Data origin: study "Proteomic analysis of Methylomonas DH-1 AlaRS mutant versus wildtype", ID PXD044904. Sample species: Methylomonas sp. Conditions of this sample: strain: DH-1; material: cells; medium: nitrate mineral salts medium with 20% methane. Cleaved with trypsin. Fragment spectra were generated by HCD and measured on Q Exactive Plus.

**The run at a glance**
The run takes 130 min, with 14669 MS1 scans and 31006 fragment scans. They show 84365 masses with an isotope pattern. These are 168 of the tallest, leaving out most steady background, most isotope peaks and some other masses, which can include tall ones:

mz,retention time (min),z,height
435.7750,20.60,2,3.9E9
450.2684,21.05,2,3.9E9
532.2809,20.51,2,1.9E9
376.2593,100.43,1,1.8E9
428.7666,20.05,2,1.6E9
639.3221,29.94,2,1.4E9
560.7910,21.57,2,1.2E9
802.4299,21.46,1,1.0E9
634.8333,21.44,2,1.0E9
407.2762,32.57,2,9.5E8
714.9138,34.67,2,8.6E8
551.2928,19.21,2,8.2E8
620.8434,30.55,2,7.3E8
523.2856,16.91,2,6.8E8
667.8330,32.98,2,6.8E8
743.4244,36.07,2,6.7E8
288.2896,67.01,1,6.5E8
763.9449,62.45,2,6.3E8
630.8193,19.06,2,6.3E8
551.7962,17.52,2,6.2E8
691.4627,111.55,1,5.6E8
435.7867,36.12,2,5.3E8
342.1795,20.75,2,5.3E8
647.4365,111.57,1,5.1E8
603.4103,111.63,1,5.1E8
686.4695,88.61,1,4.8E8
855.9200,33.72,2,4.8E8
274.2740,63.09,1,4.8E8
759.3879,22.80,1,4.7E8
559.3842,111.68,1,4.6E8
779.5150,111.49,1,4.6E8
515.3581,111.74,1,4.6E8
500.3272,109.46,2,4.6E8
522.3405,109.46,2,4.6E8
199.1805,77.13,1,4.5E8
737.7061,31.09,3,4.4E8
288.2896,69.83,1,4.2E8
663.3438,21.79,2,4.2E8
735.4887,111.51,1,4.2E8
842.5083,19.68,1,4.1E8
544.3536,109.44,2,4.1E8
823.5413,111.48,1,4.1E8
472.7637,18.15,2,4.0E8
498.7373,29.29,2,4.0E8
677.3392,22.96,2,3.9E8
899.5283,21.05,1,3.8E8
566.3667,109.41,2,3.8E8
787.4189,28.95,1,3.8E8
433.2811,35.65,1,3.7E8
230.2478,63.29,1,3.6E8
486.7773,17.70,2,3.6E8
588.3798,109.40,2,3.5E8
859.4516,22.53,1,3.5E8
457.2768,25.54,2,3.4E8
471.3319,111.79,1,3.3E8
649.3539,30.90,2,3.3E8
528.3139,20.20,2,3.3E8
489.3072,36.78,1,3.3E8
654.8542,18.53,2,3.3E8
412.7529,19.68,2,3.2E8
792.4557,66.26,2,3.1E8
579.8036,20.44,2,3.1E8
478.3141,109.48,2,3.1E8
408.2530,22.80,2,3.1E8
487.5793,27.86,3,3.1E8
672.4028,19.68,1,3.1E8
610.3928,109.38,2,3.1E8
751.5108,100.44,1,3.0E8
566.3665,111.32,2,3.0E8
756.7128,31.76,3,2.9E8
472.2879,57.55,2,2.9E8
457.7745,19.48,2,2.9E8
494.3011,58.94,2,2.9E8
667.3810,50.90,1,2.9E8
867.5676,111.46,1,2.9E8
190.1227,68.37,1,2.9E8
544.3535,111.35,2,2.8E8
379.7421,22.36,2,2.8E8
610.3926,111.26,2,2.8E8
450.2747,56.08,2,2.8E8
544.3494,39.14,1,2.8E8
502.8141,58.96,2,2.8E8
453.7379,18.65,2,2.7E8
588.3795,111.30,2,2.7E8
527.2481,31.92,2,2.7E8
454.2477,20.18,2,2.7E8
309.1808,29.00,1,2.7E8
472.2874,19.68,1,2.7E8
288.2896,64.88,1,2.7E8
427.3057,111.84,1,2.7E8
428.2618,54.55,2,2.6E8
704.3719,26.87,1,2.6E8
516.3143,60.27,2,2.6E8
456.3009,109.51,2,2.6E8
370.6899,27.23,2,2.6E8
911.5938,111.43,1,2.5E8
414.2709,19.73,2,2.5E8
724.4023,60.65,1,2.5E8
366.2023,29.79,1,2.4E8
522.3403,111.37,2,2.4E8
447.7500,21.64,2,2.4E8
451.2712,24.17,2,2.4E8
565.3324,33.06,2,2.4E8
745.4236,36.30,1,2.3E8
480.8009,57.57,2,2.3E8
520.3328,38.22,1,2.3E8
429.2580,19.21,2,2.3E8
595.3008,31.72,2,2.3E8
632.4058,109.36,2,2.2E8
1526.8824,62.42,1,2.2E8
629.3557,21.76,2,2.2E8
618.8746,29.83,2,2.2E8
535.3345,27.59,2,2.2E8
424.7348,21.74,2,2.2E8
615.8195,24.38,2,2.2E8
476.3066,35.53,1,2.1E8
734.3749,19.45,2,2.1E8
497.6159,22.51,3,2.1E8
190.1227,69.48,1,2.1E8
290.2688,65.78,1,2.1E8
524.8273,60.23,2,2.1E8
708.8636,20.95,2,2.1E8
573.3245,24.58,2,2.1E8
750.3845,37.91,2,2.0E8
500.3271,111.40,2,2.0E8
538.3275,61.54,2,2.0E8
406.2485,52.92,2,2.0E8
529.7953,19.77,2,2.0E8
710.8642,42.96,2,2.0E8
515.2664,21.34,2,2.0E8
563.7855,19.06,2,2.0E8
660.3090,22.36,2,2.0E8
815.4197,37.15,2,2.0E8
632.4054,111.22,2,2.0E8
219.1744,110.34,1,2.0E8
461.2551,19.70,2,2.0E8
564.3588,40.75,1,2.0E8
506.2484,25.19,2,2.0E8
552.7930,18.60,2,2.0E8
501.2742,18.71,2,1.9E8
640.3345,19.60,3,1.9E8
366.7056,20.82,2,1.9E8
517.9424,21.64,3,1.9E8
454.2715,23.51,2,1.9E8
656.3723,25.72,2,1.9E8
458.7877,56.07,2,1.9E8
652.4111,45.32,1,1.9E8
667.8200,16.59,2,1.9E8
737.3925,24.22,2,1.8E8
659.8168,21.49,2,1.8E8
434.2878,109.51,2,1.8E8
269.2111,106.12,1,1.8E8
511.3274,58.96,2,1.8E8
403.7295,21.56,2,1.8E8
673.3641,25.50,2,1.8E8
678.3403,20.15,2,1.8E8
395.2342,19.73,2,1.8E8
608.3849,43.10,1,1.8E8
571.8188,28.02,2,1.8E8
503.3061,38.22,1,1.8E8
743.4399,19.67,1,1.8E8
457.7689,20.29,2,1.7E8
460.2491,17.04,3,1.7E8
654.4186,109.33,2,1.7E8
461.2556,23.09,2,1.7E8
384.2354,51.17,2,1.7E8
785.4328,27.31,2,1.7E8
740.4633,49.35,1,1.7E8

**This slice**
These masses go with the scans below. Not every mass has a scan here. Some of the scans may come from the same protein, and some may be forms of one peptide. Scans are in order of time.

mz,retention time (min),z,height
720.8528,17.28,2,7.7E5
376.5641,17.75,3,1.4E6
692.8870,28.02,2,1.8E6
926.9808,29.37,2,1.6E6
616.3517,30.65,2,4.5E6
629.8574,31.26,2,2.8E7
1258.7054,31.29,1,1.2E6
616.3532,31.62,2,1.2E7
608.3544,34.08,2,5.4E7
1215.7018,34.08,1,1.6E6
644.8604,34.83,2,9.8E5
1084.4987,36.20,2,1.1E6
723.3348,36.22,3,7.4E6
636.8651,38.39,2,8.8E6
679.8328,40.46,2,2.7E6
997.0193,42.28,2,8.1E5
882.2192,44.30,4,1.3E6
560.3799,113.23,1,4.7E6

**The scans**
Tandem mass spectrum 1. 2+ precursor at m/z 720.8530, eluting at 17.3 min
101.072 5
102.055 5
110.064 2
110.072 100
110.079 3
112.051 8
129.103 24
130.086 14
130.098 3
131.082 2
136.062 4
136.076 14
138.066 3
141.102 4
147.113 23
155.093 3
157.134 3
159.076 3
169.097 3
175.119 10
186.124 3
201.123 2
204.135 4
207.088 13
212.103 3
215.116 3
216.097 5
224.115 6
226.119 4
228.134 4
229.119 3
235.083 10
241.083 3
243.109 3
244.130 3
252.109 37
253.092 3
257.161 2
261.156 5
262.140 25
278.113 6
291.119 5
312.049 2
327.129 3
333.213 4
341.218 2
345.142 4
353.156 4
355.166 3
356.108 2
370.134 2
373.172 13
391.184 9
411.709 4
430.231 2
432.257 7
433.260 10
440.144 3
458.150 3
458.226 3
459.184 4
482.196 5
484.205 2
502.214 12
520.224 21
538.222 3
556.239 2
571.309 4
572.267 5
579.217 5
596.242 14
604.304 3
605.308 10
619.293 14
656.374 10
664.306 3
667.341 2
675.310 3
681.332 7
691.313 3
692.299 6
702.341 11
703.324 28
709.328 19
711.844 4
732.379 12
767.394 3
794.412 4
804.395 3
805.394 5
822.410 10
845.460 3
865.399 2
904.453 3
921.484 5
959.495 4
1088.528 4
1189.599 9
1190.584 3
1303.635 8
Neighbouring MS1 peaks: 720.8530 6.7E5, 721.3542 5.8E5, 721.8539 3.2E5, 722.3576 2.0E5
What it could be:
  HNTENILVEEDK, 99%
Protein: Type IV-A pilus assembly ATPase PilB (A1353_15910, A0A177M9A2, Methylomonas methanica)
Fragment annotation: 102.055 Imm-E | 110.072 Imm-H | 129.103 y1-H2O+ | 130.086 y1-NH3+ | 147.113 y1+ | 201.123 int(VE-CO) | 216.097 int(NT) | 224.115 a2+ | 228.134 int(NI) | 229.119 int(VE) | 235.083 b2-NH3+ | 244.130 y2-H2O+ | 252.109 b2+ | 262.140 y2+ | 327.129 int(NTE-H2O) | 341.218 int(NIL) | 345.142 int(NTE) | 353.156 b3+ | 355.166 b6++ | 373.172 y3-H2O+ | 391.184 y3+ | 411.709 b7++ | 458.226 int(TENI) | 459.184 int(NTEN) | 482.196 b4+ | 502.214 y4-H2O+ | 520.224 y4+ | 579.217 b5-NH3+ | 596.242 b5+ | 619.293 y5+ | 681.332 a6+ | 691.313 b6-H2O+ | 692.299 b6-NH3+ | 709.328 b6+ | 711.844 precursor-H2O++ | 732.379 y6+ | 794.412 a7+ | 804.395 b7-H2O+ | 822.410 b7+ | 845.460 y7+ | 904.453 b8-NH3+ | 921.484 b8+ | 959.495 y8+ | 1189.599 y10+ | 1303.635 y11+

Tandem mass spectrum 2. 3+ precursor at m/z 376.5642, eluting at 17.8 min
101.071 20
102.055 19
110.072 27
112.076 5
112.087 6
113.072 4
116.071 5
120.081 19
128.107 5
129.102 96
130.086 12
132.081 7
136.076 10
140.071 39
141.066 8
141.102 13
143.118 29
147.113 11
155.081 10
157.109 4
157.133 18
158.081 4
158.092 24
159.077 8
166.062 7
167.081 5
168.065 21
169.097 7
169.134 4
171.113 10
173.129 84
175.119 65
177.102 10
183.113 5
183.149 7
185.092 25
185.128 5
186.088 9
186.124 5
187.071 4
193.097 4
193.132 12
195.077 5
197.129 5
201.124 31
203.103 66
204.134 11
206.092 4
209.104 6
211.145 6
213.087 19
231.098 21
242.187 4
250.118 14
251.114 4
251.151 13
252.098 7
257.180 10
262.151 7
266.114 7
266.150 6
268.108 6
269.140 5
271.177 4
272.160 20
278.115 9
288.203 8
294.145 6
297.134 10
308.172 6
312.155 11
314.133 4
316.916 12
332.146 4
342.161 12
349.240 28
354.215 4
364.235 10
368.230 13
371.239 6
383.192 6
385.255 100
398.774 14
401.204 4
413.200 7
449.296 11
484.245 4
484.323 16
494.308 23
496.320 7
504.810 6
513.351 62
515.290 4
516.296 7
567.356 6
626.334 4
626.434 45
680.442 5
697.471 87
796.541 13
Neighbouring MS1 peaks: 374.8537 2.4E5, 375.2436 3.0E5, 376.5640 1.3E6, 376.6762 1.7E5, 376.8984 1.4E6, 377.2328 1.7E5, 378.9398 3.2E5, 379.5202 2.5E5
What it could be:
  TETVAIKPLR, 99%
Protein: Uncharacterized protein (A1356_02860, A0AA91I344, Methylomonas koyamae)
Fragment annotation: 102.055 Imm-E | 112.087 Imm-R-NH3 | 143.118 int(VA-CO) | 157.109 y1-H2O+ | 157.133 int(AI-CO) | 158.092 y1-NH3+ | 171.113 int(VA) | 173.129 int(TV-CO) | 175.119 y1+ | 183.113 int(TV-H2O) | 183.149 int(PL-CO) | 185.128 int(AI) | 193.132 y3++ | 201.124 int(TV) | 203.103 a2+ | 211.145 int(PL) | 213.087 b2-H2O+ | 231.098 b2+ | 242.187 int(IK) | 257.180 y4++ | 271.177 y2-NH3+ | 272.160 int(TVA) | 288.203 y2+ | 314.133 b3-H2O+ | 332.146 b3+ | 349.240 y6++ | 368.230 y3-NH3+ | 385.255 y3+ | 398.774 y7++ | 401.204 int(ETVA) | 413.200 b4-H2O+ | 449.296 y8++ | 484.245 b5-H2O+ | 496.320 y4-NH3+ | 504.810 y9-H2O++ | 513.351 y4+ | 626.434 y5+ | 680.442 y6-NH3+ | 697.471 y6+ | 796.541 y7+

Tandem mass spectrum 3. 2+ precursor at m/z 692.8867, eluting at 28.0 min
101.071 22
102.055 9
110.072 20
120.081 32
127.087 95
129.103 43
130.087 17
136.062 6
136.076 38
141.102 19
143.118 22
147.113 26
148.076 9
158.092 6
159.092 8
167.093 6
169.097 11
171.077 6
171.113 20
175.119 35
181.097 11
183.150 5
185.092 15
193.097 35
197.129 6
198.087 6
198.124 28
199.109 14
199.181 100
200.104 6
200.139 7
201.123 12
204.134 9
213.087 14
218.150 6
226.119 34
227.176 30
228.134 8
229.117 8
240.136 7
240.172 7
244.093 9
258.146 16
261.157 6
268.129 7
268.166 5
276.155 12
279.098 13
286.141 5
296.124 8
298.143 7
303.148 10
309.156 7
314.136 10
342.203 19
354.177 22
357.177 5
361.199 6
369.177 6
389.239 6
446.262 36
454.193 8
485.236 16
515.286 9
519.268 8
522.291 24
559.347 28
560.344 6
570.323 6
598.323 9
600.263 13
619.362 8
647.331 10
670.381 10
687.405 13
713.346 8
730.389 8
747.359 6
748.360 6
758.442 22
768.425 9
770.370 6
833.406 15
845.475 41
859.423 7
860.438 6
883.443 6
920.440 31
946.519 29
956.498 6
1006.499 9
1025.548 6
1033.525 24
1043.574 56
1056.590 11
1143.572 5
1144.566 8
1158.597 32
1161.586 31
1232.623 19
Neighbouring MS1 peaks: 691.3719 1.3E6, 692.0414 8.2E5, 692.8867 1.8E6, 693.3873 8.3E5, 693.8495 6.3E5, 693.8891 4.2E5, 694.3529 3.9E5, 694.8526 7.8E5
What it could be:
  ILDPTSAQIGIEK, 99%
Protein: Type IV-A pilus assembly ATPase PilB (A1353_15910, A0A177M9A2, Methylomonas methanica)
Fragment annotation: 101.071 Imm-Q | 102.055 Imm-E | 129.103 y1-H2O+ | 130.087 y1-NH3+ | 147.113 y1+ | 199.181 a2+ | 227.176 b2+ | 258.146 y2-H2O+ | 268.129 int(PTS-H2O) | 276.155 y2+ | 286.141 int(PTS) | 296.124 int(DPT-H2O) | 314.136 int(DPT) | 342.203 b3+ | 357.177 int(PTSA) | 389.239 y3+ | 446.262 y4+ | 485.236 int(PTSAQ) | 522.291 y10++ | 559.347 y5+ | 598.323 int(PTSAQI) | 670.381 y6-NH3+ | 687.405 y6+ | 758.442 y7+ | 845.475 y8+ | 946.519 y9+ | 1043.574 y10+ | 1158.597 y11+

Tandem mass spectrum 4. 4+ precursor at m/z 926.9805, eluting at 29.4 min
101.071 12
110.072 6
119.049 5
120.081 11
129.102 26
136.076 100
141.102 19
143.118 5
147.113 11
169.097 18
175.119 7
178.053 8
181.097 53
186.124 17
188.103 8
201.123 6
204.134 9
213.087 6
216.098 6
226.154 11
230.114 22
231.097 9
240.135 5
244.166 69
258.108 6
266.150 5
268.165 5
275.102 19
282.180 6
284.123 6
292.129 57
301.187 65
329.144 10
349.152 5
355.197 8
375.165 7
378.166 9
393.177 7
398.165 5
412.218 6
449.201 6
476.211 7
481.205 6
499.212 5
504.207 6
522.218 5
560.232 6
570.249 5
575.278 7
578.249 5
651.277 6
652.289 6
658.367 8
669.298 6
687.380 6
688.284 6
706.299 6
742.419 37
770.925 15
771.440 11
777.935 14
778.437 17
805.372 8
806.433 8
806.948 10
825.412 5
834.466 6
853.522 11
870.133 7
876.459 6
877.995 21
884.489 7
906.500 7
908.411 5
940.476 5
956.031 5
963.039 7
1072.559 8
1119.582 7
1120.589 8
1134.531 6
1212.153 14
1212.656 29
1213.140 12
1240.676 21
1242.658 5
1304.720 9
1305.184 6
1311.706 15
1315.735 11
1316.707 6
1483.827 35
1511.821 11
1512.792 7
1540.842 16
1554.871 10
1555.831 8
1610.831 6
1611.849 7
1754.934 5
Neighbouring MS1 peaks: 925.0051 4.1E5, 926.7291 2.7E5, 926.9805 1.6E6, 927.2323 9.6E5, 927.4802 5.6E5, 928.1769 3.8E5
What it could be: unidentified

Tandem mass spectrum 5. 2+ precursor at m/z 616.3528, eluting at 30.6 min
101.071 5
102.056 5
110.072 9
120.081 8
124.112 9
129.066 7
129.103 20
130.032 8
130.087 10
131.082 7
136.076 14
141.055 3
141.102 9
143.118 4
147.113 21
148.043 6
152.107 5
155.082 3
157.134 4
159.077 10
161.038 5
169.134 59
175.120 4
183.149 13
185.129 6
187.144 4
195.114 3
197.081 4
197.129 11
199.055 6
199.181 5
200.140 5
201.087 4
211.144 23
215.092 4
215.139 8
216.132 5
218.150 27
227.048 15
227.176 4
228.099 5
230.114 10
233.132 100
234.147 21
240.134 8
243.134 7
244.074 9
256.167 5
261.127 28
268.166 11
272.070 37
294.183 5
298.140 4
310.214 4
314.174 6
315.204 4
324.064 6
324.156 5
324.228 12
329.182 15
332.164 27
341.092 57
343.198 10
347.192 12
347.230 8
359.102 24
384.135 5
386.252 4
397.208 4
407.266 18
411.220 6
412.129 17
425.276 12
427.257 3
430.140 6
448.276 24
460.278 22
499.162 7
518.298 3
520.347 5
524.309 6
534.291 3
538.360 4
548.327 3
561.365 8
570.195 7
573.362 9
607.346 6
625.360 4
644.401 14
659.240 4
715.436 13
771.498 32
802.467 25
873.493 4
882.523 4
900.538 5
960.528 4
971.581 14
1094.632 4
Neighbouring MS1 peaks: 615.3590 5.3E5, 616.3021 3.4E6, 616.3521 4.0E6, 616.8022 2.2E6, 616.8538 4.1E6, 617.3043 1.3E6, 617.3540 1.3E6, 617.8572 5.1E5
What it could be:
  M(ox)IAEPLITLSK, 99%
Protein: Large ribosomal subunit protein bL17 (rplQ, A0A291IND9, Methylomonas koyamae)
Fragment annotation: 102.056 Imm-E | 129.103 y1-H2O+ | 130.087 y1-NH3+ | 147.113 y1+ | 197.129 b2-CH4SO+ | 216.132 y2-H2O+ | 233.132 a2+ | 234.147 y2+ | 261.127 b2+ | 268.166 b3-CH4SO+ | 298.140 int(AEP) | 314.174 int(IAE) | 324.228 int(PLI) | 332.164 b3+ | 347.230 y3+ | 386.252 y7++ | 397.208 b4-CH4SO+ | 425.276 int(PLIT) | 448.276 y4+ | 538.360 int(PLITL) | 561.365 y5+ | 607.346 precursor-H2O++ | 771.498 y7+ | 882.523 y8-H2O+ | 900.538 y8+ | 971.581 y9+

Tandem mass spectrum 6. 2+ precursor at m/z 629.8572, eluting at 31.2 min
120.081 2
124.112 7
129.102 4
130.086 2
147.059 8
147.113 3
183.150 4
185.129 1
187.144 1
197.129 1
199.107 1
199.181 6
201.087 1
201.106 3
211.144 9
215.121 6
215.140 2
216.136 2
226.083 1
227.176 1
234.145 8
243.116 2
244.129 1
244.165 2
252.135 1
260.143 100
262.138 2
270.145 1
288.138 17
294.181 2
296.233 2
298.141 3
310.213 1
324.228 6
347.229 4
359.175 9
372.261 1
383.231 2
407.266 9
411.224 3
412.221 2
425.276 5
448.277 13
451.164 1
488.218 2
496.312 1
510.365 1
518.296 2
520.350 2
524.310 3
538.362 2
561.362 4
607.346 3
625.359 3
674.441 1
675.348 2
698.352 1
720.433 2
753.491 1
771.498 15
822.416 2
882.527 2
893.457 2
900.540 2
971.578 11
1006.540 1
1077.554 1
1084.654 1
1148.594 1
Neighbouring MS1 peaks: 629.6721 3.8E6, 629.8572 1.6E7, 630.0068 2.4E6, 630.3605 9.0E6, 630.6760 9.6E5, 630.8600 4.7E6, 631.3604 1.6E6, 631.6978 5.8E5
Compared with scan 5, the neutral mass is about 27.01 Da heavier. Shared peaks include scan 5's y1+, y2+, y3+, y4+, y5+, y7+, y8+ and y9+. Moved by the same mass: scan 5's b2+ to 288.138, b3+ to 359.175.
What it could be:
  (carb)-MIAEPLITLSK, 85%
Protein: Large ribosomal subunit protein bL17 (rplQ, A0A291IND9, Methylomonas koyamae)
Fragment annotation: 129.102 y1-H2O+ | 130.086 y1-NH3+ | 147.059 a1+ | 147.113 y1+ | 183.150 int(PL-CO) | 185.129 int(IA) | 187.144 int(IT-CO) | 197.129 int(IT-H2O) | 199.181 int(LI-CO) | 201.087 int(AE) | 211.144 int(PL) | 215.140 int(IT) | 216.136 y2-H2O+ | 227.176 int(LI) | 234.145 y2+ | 260.143 a2+ | 288.138 b2+ | 298.141 int(AEP) | 324.228 int(PLI) | 347.229 y3+ | 359.175 b3+ | 411.224 int(IAEP) | 425.276 int(PLIT) | 448.277 y4+ | 488.218 b4+ | 538.362 int(PLITL) | 561.362 y5+ | 674.441 y6+ | 698.352 b6+ | 753.491 y7-H2O+ | 771.498 y7+ | 882.527 y8-H2O+ | 900.540 y8+ | 971.578 y9+ | 1084.654 y10+

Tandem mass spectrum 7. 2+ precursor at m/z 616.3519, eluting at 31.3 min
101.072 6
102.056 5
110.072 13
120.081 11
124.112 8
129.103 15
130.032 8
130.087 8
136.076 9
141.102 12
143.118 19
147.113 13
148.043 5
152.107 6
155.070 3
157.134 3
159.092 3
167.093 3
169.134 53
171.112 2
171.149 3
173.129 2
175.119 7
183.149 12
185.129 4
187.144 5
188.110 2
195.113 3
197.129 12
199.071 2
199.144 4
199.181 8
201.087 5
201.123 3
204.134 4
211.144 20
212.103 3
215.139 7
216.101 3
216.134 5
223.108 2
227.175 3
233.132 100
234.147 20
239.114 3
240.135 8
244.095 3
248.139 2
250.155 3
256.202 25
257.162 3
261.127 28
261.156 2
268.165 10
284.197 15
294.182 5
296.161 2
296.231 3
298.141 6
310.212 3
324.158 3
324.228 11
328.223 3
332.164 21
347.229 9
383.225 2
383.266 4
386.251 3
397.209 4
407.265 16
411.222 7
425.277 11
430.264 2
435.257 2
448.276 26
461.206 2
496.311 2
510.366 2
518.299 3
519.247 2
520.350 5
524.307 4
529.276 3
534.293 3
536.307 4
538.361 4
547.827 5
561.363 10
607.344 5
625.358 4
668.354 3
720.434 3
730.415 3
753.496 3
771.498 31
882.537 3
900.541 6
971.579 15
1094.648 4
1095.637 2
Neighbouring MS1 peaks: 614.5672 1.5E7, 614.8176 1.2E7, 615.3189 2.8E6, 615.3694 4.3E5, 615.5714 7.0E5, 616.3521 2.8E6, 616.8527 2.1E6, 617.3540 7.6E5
The same precursor as scan 5. Shared peaks include scan 5's y2+, y3+, y4+, y5+, y7+, y7++, y8+ and y9+.
What it could be:
  M(ox)IAEPLITLSK, 99%
Protein: Large ribosomal subunit protein bL17 (rplQ, A0A291IND9, Methylomonas koyamae)
Fragment annotation: 102.056 Imm-E | 129.103 y1-H2O+ | 130.087 y1-NH3+ | 147.113 y1+ | 197.129 b2-CH4SO+ | 216.134 y2-H2O+ | 233.132 a2+ | 234.147 y2+ | 261.127 b2+ | 268.165 b3-CH4SO+ | 298.141 int(AEP) | 310.212 int(LIT-H2O) | 324.228 int(PLI) | 328.223 int(LIT) | 332.164 b3+ | 347.229 y3+ | 386.251 y7++ | 397.209 b4-CH4SO+ | 411.222 int(IAEP) | 425.277 int(PLIT) | 430.264 y4-H2O+ | 448.276 y4+ | 461.206 b4+ | 538.361 int(PLITL) | 561.363 y5+ | 607.344 precursor-H2O++ | 720.434 b7-CH4SO+ | 771.498 y7+ | 882.537 y8-H2O+ | 900.541 y8+ | 971.579 y9+

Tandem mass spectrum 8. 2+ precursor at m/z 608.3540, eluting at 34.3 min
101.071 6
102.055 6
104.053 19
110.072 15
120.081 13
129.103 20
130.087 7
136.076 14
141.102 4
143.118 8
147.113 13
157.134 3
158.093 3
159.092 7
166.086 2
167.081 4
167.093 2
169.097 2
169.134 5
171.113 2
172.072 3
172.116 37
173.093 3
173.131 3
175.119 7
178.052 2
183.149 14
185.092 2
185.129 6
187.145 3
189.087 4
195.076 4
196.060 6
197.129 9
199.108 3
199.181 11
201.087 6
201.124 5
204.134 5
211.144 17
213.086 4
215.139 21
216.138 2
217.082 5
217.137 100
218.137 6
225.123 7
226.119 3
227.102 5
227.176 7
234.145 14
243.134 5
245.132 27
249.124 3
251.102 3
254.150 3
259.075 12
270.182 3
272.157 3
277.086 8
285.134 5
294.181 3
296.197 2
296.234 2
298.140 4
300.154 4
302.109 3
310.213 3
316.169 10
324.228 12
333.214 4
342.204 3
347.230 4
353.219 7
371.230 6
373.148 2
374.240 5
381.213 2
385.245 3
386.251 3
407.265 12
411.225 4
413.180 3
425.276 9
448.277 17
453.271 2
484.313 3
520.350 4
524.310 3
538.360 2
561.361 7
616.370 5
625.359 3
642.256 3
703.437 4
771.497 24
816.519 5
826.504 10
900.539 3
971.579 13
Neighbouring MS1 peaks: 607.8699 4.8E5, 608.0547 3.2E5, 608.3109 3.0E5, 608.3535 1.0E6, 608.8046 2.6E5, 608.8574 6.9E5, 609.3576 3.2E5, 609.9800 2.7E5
Relative to scan 7, the neutral mass is about 16.00 Da lighter. Recurring here: scan 7's y2+, y3+, y4+, y5+, y7+, y7++, y8+ and y9+. Shifted by that mass: scan 7's b2+ to 245.132, b3+ to 316.169.
What it could be:
  MIAEPLITLSK, 99%
Protein: Large ribosomal subunit protein bL17 (rplQ, A0A291IND9, Methylomonas koyamae)
Fragment annotation: 102.055 Imm-E | 104.053 Imm-M | 129.103 y1-H2O+ | 130.087 y1-NH3+ | 147.113 y1+ | 217.137 a2+ | 234.145 y2+ | 245.132 b2+ | 298.140 int(AEP) | 316.169 b3+ | 324.228 int(PLI) | 347.230 y3+ | 386.251 y7++ | 411.225 int(IAEP) | 425.276 int(PLIT) | 448.277 y4+ | 453.271 int(EPLI) | 538.360 int(PLITL) | 561.361 y5+ | 771.497 y7+ | 900.539 y8+ | 971.579 y9+

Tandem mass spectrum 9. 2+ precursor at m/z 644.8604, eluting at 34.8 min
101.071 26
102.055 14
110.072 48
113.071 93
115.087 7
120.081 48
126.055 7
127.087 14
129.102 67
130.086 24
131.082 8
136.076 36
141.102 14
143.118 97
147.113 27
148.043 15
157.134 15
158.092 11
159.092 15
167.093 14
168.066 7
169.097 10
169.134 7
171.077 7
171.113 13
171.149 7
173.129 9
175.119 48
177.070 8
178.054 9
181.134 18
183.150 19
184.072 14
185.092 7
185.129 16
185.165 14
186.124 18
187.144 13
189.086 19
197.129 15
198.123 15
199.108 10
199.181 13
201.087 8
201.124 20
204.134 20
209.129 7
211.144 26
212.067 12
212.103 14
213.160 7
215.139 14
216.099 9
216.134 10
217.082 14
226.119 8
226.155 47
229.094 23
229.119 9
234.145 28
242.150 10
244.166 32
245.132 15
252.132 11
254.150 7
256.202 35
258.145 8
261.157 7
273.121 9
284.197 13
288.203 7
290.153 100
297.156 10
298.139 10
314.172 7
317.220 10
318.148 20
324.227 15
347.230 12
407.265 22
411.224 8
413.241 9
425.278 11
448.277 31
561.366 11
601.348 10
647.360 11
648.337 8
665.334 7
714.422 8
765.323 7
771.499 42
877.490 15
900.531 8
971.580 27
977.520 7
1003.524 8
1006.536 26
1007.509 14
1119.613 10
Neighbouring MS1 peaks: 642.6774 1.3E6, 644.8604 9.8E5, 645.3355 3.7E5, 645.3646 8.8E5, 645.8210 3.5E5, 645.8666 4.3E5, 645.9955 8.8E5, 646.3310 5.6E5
Against scan 5, this peptide measures about 57.02 Da heavier. The peaks in common include scan 5's y1+, y2+, y3+, y4+, y5+, y7+ and y9+. Moved by the same mass: scan 5's b2+ to 318.148.
What it could be:
  (cam)-M(ox)IAEPLITLSK, 65%
Protein: Large ribosomal subunit protein bL17 (rplQ, A0A291IND9, Methylomonas koyamae), if the peptide is right
Fragment annotation: 102.055 Imm-E | 129.102 y1-H2O+ | 130.086 y1-NH3+ | 147.113 y1+ | 177.070 a1+ | 216.134 y2-H2O+ | 234.145 y2+ | 254.150 b2-CH4SO+ | 290.153 a2+ | 318.148 b2+ | 347.230 y3+ | 448.277 y4+ | 561.366 y5+ | 771.499 y7+ | 971.580 y9+

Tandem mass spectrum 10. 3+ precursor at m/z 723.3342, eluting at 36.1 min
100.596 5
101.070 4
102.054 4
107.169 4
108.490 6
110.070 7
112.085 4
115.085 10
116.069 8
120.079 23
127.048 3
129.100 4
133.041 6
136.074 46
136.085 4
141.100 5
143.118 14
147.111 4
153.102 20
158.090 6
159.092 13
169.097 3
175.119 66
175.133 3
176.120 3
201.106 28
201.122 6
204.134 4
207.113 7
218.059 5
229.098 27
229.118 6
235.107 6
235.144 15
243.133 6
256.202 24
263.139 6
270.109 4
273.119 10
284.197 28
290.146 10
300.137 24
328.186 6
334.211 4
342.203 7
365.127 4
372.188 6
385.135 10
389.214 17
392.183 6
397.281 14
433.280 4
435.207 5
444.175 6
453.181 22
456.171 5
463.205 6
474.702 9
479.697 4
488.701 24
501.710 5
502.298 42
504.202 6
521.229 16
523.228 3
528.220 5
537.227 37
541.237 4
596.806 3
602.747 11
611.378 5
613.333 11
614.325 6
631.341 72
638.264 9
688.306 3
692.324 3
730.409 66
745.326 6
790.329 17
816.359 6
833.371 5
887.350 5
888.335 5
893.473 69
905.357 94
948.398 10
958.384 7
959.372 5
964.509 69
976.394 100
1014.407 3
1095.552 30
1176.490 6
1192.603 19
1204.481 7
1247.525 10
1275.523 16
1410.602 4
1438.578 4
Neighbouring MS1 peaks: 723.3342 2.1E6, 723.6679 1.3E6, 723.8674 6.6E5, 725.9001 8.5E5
What it could be:
  C(cam)GFRPGDDAPMAYVELVDR, 99%
Protein: Large ribosomal subunit protein bL17 (rplQ, A0A291IND9, Methylomonas koyamae)
Fragment annotation: 102.054 Imm-E | 112.085 Imm-R-NH3 | 120.079 Imm-F | 133.041 a1+ | 136.074 Imm-Y | 158.090 y1-NH3+ | 169.097 int(AP) | 175.119 y1+ | 201.106 int(PM-CO) | 201.122 int(VE-CO) | 207.113 int(AY-CO) | 218.059 b2+ | 229.098 int(PM) | 229.118 int(VE) | 235.107 int(AY) | 235.144 int(YV-CO) | 243.133 int(EL) | 263.139 int(YV) | 270.109 int(PGD) | 273.119 y2-NH3+ | 290.146 y2+ | 300.137 int(APM) | 328.186 int(LVD) | 342.203 int(VEL) | 365.127 b3+ | 372.188 y3-NH3+ | 385.135 int(PGDD) | 389.214 y3+ | 392.183 int(YVE) | 444.175 b8-H2O++ | 453.181 b8++ | 456.171 int(PGDDA) | 479.697 b9-H2O++ | 488.701 b9++ | 502.298 y4+ | 504.202 b4-NH3+ | 521.229 b4+ | 528.220 b10-H2O++ | 537.227 b10++ | 596.806 y10++ | 602.747 b11++ | 613.333 y5-H2O+ | 631.341 y5+ | 638.264 b12++ | 730.409 y6+ | 790.329 b7+ | 887.350 b8-H2O+ | 888.335 b8-NH3+ | 893.473 y7+ | 905.357 b8+ | 948.398 a9+ | 958.384 b9-H2O+ | 959.372 b9-NH3+ | 964.509 y8+ | 976.394 b9+ | 1095.552 y9+ | 1176.490 a11+ | 1192.603 y10+ | 1204.481 b11+ | 1247.525 a12+ | 1275.523 b12+ | 1438.578 b13+

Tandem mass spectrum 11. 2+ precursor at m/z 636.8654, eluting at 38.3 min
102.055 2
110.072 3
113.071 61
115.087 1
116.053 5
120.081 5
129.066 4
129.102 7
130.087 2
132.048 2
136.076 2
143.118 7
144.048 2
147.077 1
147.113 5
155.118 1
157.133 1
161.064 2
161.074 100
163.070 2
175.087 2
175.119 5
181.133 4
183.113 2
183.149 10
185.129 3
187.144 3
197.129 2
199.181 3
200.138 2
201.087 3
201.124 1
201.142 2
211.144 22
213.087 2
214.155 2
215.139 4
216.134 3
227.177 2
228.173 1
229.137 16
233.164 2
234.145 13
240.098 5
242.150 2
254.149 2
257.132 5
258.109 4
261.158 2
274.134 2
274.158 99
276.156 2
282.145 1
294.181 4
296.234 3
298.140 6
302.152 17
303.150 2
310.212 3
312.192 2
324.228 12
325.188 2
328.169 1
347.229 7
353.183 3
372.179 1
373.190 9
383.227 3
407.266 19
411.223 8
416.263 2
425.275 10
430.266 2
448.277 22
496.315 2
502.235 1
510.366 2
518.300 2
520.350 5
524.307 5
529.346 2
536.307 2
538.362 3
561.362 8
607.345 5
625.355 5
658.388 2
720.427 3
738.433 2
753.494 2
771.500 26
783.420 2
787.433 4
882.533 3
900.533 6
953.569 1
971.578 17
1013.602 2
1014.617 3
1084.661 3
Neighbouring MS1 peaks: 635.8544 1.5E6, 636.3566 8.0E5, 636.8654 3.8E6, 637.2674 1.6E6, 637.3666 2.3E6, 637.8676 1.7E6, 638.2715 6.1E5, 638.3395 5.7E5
Against scan 8, this peptide measures about 57.02 Da heavier. Recurring here: that scan's y1+, y2+, y3+, y4+, y5+, y7+, y8+ and y9+. Shifted by that mass: scan 8's b2+ to 302.152, b3+ to 373.190.
What it could be:
  (cam)-MIAEPLITLSK, 85%
Protein: Large ribosomal subunit protein bL17 (rplQ, A0A291IND9, Methylomonas koyamae)
Fragment annotation: 102.055 Imm-E | 129.102 y1-H2O+ | 130.087 y1-NH3+ | 147.113 y1+ | 157.133 int(IA-CO) | 161.074 a1+ | 183.113 int(LS-H2O) | 183.149 int(PL-CO) | 185.129 int(IA) | 187.144 int(IT-CO) | 197.129 int(IT-H2O) | 199.181 int(LI-CO) | 201.087 int(AE) | 201.124 int(LS) | 211.144 int(PL) | 215.139 int(IT) | 216.134 y2-H2O+ | 227.177 int(LI) | 234.145 y2+ | 274.158 a2+ | 298.140 int(AEP) | 302.152 b2+ | 324.228 int(PLI) | 347.229 y3+ | 373.190 b3+ | 411.223 int(IAEP) | 425.275 int(PLIT) | 430.266 y4-H2O+ | 448.277 y4+ | 502.235 b4+ | 538.362 int(PLITL) | 561.362 y5+ | 753.494 y7-H2O+ | 771.500 y7+ | 882.533 y8-H2O+ | 900.533 y8+ | 953.569 y9-H2O+ | 971.578 y9+ | 1084.661 y10+

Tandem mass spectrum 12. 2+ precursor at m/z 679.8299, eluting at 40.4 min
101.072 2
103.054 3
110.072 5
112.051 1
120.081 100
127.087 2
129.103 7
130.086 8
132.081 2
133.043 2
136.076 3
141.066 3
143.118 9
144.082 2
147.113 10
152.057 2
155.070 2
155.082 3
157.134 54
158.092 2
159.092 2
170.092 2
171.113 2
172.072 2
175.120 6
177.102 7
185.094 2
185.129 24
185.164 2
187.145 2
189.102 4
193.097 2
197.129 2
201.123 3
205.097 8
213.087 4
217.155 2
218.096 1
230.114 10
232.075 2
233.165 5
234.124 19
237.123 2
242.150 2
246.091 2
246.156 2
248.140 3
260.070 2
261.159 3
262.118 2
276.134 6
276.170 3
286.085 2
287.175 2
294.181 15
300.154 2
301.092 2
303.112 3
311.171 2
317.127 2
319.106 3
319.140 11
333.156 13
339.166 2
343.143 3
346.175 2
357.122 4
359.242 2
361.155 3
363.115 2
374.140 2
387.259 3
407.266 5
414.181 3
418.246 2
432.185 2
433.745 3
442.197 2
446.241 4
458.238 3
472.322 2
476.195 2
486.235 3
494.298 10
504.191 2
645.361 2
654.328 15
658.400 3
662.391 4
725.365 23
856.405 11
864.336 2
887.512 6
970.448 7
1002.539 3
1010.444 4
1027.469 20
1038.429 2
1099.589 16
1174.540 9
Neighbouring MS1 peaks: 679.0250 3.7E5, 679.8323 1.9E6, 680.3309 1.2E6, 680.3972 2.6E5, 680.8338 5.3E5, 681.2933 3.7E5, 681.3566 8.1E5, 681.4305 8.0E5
What it could be:
  ALFGNMAC(cam)SLFK, 99%
Protein: Large ribosomal subunit protein bL17 (rplQ, A0A291IND9, Methylomonas koyamae)
Fragment annotation: 120.081 Imm-F | 129.103 y1-H2O+ | 130.086 y1-NH3+ | 133.043 Imm-C(cam) | 147.113 y1+ | 157.134 a2+ | 172.072 int(GN) | 177.102 int(FG-CO) | 185.129 b2+ | 201.123 int(SL) | 205.097 int(FG) | 218.096 int(NM-CO) | 232.075 int(AC(cam)) | 233.165 int(LF-CO) | 246.091 int(NM) | 261.159 int(LF) | 276.170 y2-H2O+ | 294.181 y2+ | 303.112 int(GNM) | 317.127 int(NMA) | 319.106 int(AC(cam)S) | 319.140 int(FGN) | 343.143 int(C(cam)SL-H2O) | 361.155 int(C(cam)SL) | 363.115 int(MAC(cam)) | 407.266 y3+ | 486.235 b5-NH3+ | 494.298 y4+ | 654.328 y5+ | 725.365 y6+ | 856.405 y7+ | 970.448 y8+ | 1010.444 y9-NH3+ | 1027.469 y9+ | 1174.540 y10+

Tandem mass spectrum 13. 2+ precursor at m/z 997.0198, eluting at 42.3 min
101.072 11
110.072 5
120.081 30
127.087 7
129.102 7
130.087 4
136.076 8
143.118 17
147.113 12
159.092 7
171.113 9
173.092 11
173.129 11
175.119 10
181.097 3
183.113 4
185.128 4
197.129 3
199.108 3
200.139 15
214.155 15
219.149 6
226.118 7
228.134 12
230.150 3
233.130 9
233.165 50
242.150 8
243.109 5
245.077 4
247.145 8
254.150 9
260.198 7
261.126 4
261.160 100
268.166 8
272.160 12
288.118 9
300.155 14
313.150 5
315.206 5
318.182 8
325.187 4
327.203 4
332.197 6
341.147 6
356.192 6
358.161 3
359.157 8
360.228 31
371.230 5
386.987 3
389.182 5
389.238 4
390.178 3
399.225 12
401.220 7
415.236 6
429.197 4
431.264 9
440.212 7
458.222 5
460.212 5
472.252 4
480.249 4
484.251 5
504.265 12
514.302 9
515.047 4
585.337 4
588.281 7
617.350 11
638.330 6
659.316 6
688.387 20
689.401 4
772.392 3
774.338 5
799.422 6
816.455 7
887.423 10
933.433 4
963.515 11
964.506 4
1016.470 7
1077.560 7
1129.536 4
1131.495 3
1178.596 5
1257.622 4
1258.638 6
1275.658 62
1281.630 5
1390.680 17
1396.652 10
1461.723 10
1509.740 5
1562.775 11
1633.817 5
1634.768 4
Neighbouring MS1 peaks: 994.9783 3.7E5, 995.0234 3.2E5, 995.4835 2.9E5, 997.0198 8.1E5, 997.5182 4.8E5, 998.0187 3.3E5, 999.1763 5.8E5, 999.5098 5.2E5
What it could be:
  LFVATADPTNFQALDEIK, 99%
Protein: Type IV-A pilus assembly ATPase PilB (A1353_15910, A0A177M9A2, Methylomonas methanica)
Fragment annotation: 101.072 Imm-Q | 120.081 Imm-F | 129.102 y1-H2O+ | 130.087 y1-NH3+ | 143.118 int(VA-CO) | 147.113 y1+ | 171.113 int(VA) | 173.092 int(AT) | 181.097 int(PT-H2O) | 185.128 int(AL) | 199.108 int(PT) | 219.149 int(FV-CO) | 233.165 a2+ | 245.077 int(DE) | 247.145 int(FV) | 254.150 int(VAT-H2O) | 260.198 y2+ | 261.160 b2+ | 272.160 int(VAT) | 288.118 int(TAD) | 300.155 int(ALD) | 313.150 int(PTN) | 318.182 int(FVA) | 358.161 int(LDE) | 359.157 int(ATAD) | 360.228 b3+ | 371.230 y3-H2O+ | 389.238 y3+ | 390.178 int(NFQ) | 429.197 int(ALDE) | 431.264 b4+ | 504.265 y4+ | 514.302 b5-H2O+ | 585.337 b6-H2O+ | 588.281 int(PTNFQ) | 617.350 y5+ | 638.330 y11++ | 659.316 int(PTNFQA) | 688.387 y6+ | 799.422 y7-NH3+ | 816.455 y7+ | 963.515 y8+ | 1077.560 y9+ | 1178.596 y10+ | 1258.638 y11-NH3+ | 1275.658 y11+ | 1390.680 y12+ | 1461.723 y13+ | 1562.775 y14+ | 1633.817 y15+

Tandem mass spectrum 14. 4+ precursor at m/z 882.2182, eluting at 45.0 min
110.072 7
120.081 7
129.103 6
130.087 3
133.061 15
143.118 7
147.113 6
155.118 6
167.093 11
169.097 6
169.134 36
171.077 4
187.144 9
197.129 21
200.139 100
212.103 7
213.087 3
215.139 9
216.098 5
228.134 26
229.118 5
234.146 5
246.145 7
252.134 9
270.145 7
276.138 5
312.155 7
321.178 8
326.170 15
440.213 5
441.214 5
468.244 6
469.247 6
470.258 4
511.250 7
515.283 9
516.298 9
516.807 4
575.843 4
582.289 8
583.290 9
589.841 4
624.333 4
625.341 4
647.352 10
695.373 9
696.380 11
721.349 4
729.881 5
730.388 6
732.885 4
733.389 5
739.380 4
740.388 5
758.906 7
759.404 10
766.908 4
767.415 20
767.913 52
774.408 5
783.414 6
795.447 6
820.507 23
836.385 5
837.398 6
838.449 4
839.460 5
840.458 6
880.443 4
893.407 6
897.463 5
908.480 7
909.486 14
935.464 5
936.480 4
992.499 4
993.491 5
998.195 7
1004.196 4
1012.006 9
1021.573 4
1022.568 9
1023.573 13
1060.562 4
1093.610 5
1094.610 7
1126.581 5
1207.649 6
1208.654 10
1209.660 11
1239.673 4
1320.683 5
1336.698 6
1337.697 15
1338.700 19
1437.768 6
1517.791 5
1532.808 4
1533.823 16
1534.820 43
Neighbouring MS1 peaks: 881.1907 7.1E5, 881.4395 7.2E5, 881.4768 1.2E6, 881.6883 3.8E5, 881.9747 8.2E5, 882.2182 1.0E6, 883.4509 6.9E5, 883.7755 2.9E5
What it could be:
  LAQADNAALQTSHLVLAQITGRGILREGGEM(ox)FK selected as M+1, 25%
Fragment annotation: 110.072 Imm-H | 120.081 Imm-F | 129.103 y1-H2O+ | 130.087 y1-NH3+ | 147.113 y1+ | 441.214 y3+ | 470.258 y12+++ | 696.380 y12-NH3++ | 733.389 y13++ | 758.906 b15-NH3++ | 759.404 b15-NH3++ 13C | 767.415 b15++ | 767.913 b15++ 13C | 840.458 y15++ | 1021.573 b20-H2O++ | 1093.610 y20-H2O++ | 1533.823 b15+ | 1534.820 b15+ 13C

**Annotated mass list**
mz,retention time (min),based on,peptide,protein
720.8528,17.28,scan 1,HNTENILVEEDK,Type IV-A pilus assembly ATPase PilB (A0A177M9A2)
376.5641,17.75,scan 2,TETVAIKPLR,Uncharacterized protein (A0AA91I344)
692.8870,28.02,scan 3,ILDPTSAQIGIEK,Type IV-A pilus assembly ATPase PilB (A0A177M9A2)
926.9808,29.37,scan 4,unknown,-
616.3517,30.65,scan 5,M(ox)IAEPLITLSK,rplQ
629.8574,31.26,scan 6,(carb)-MIAEPLITLSK,rplQ
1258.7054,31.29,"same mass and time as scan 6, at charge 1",(carb)-MIAEPLITLSK,rplQ
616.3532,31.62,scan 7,M(ox)IAEPLITLSK,rplQ
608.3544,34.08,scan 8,MIAEPLITLSK,rplQ
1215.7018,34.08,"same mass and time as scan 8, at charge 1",MIAEPLITLSK,rplQ
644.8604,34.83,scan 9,(cam)-M(ox)IAEPLITLSK (uncertain),"rplQ, if the peptide is right"
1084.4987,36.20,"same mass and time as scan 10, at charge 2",C(cam)GFRPGDDAPMAYVELVDR,rplQ
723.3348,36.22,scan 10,C(cam)GFRPGDDAPMAYVELVDR,rplQ
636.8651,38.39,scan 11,(cam)-MIAEPLITLSK,rplQ
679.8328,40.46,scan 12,ALFGNMAC(cam)SLFK,rplQ
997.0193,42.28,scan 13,LFVATADPTNFQALDEIK,Type IV-A pilus assembly ATPase PilB (A0A177M9A2)
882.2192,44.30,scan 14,LAQADNAALQTSHLVLAQITGRGILREGGEM(ox)FK selected as M+1 (only a guess),-
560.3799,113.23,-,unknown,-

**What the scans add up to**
- Scans 1, 3 and 13: 3 peptides of Type IV-A pilus assembly ATPase PilB (A1353_15910, A0A177M9A2, Methylomonas methanica). These scans cover residues 105-122, 127-138 and 293-305 of its 571 residues.
- Scans 5, 6, 7, 8, 10, 11 and 12: 3 peptides of Large ribosomal subunit protein bL17 (rplQ, A0A291IND9, Methylomonas koyamae). These scans cover residues 19-30, 46-56 and 100-118 of its 126 residues. Scan 9 may belong here too.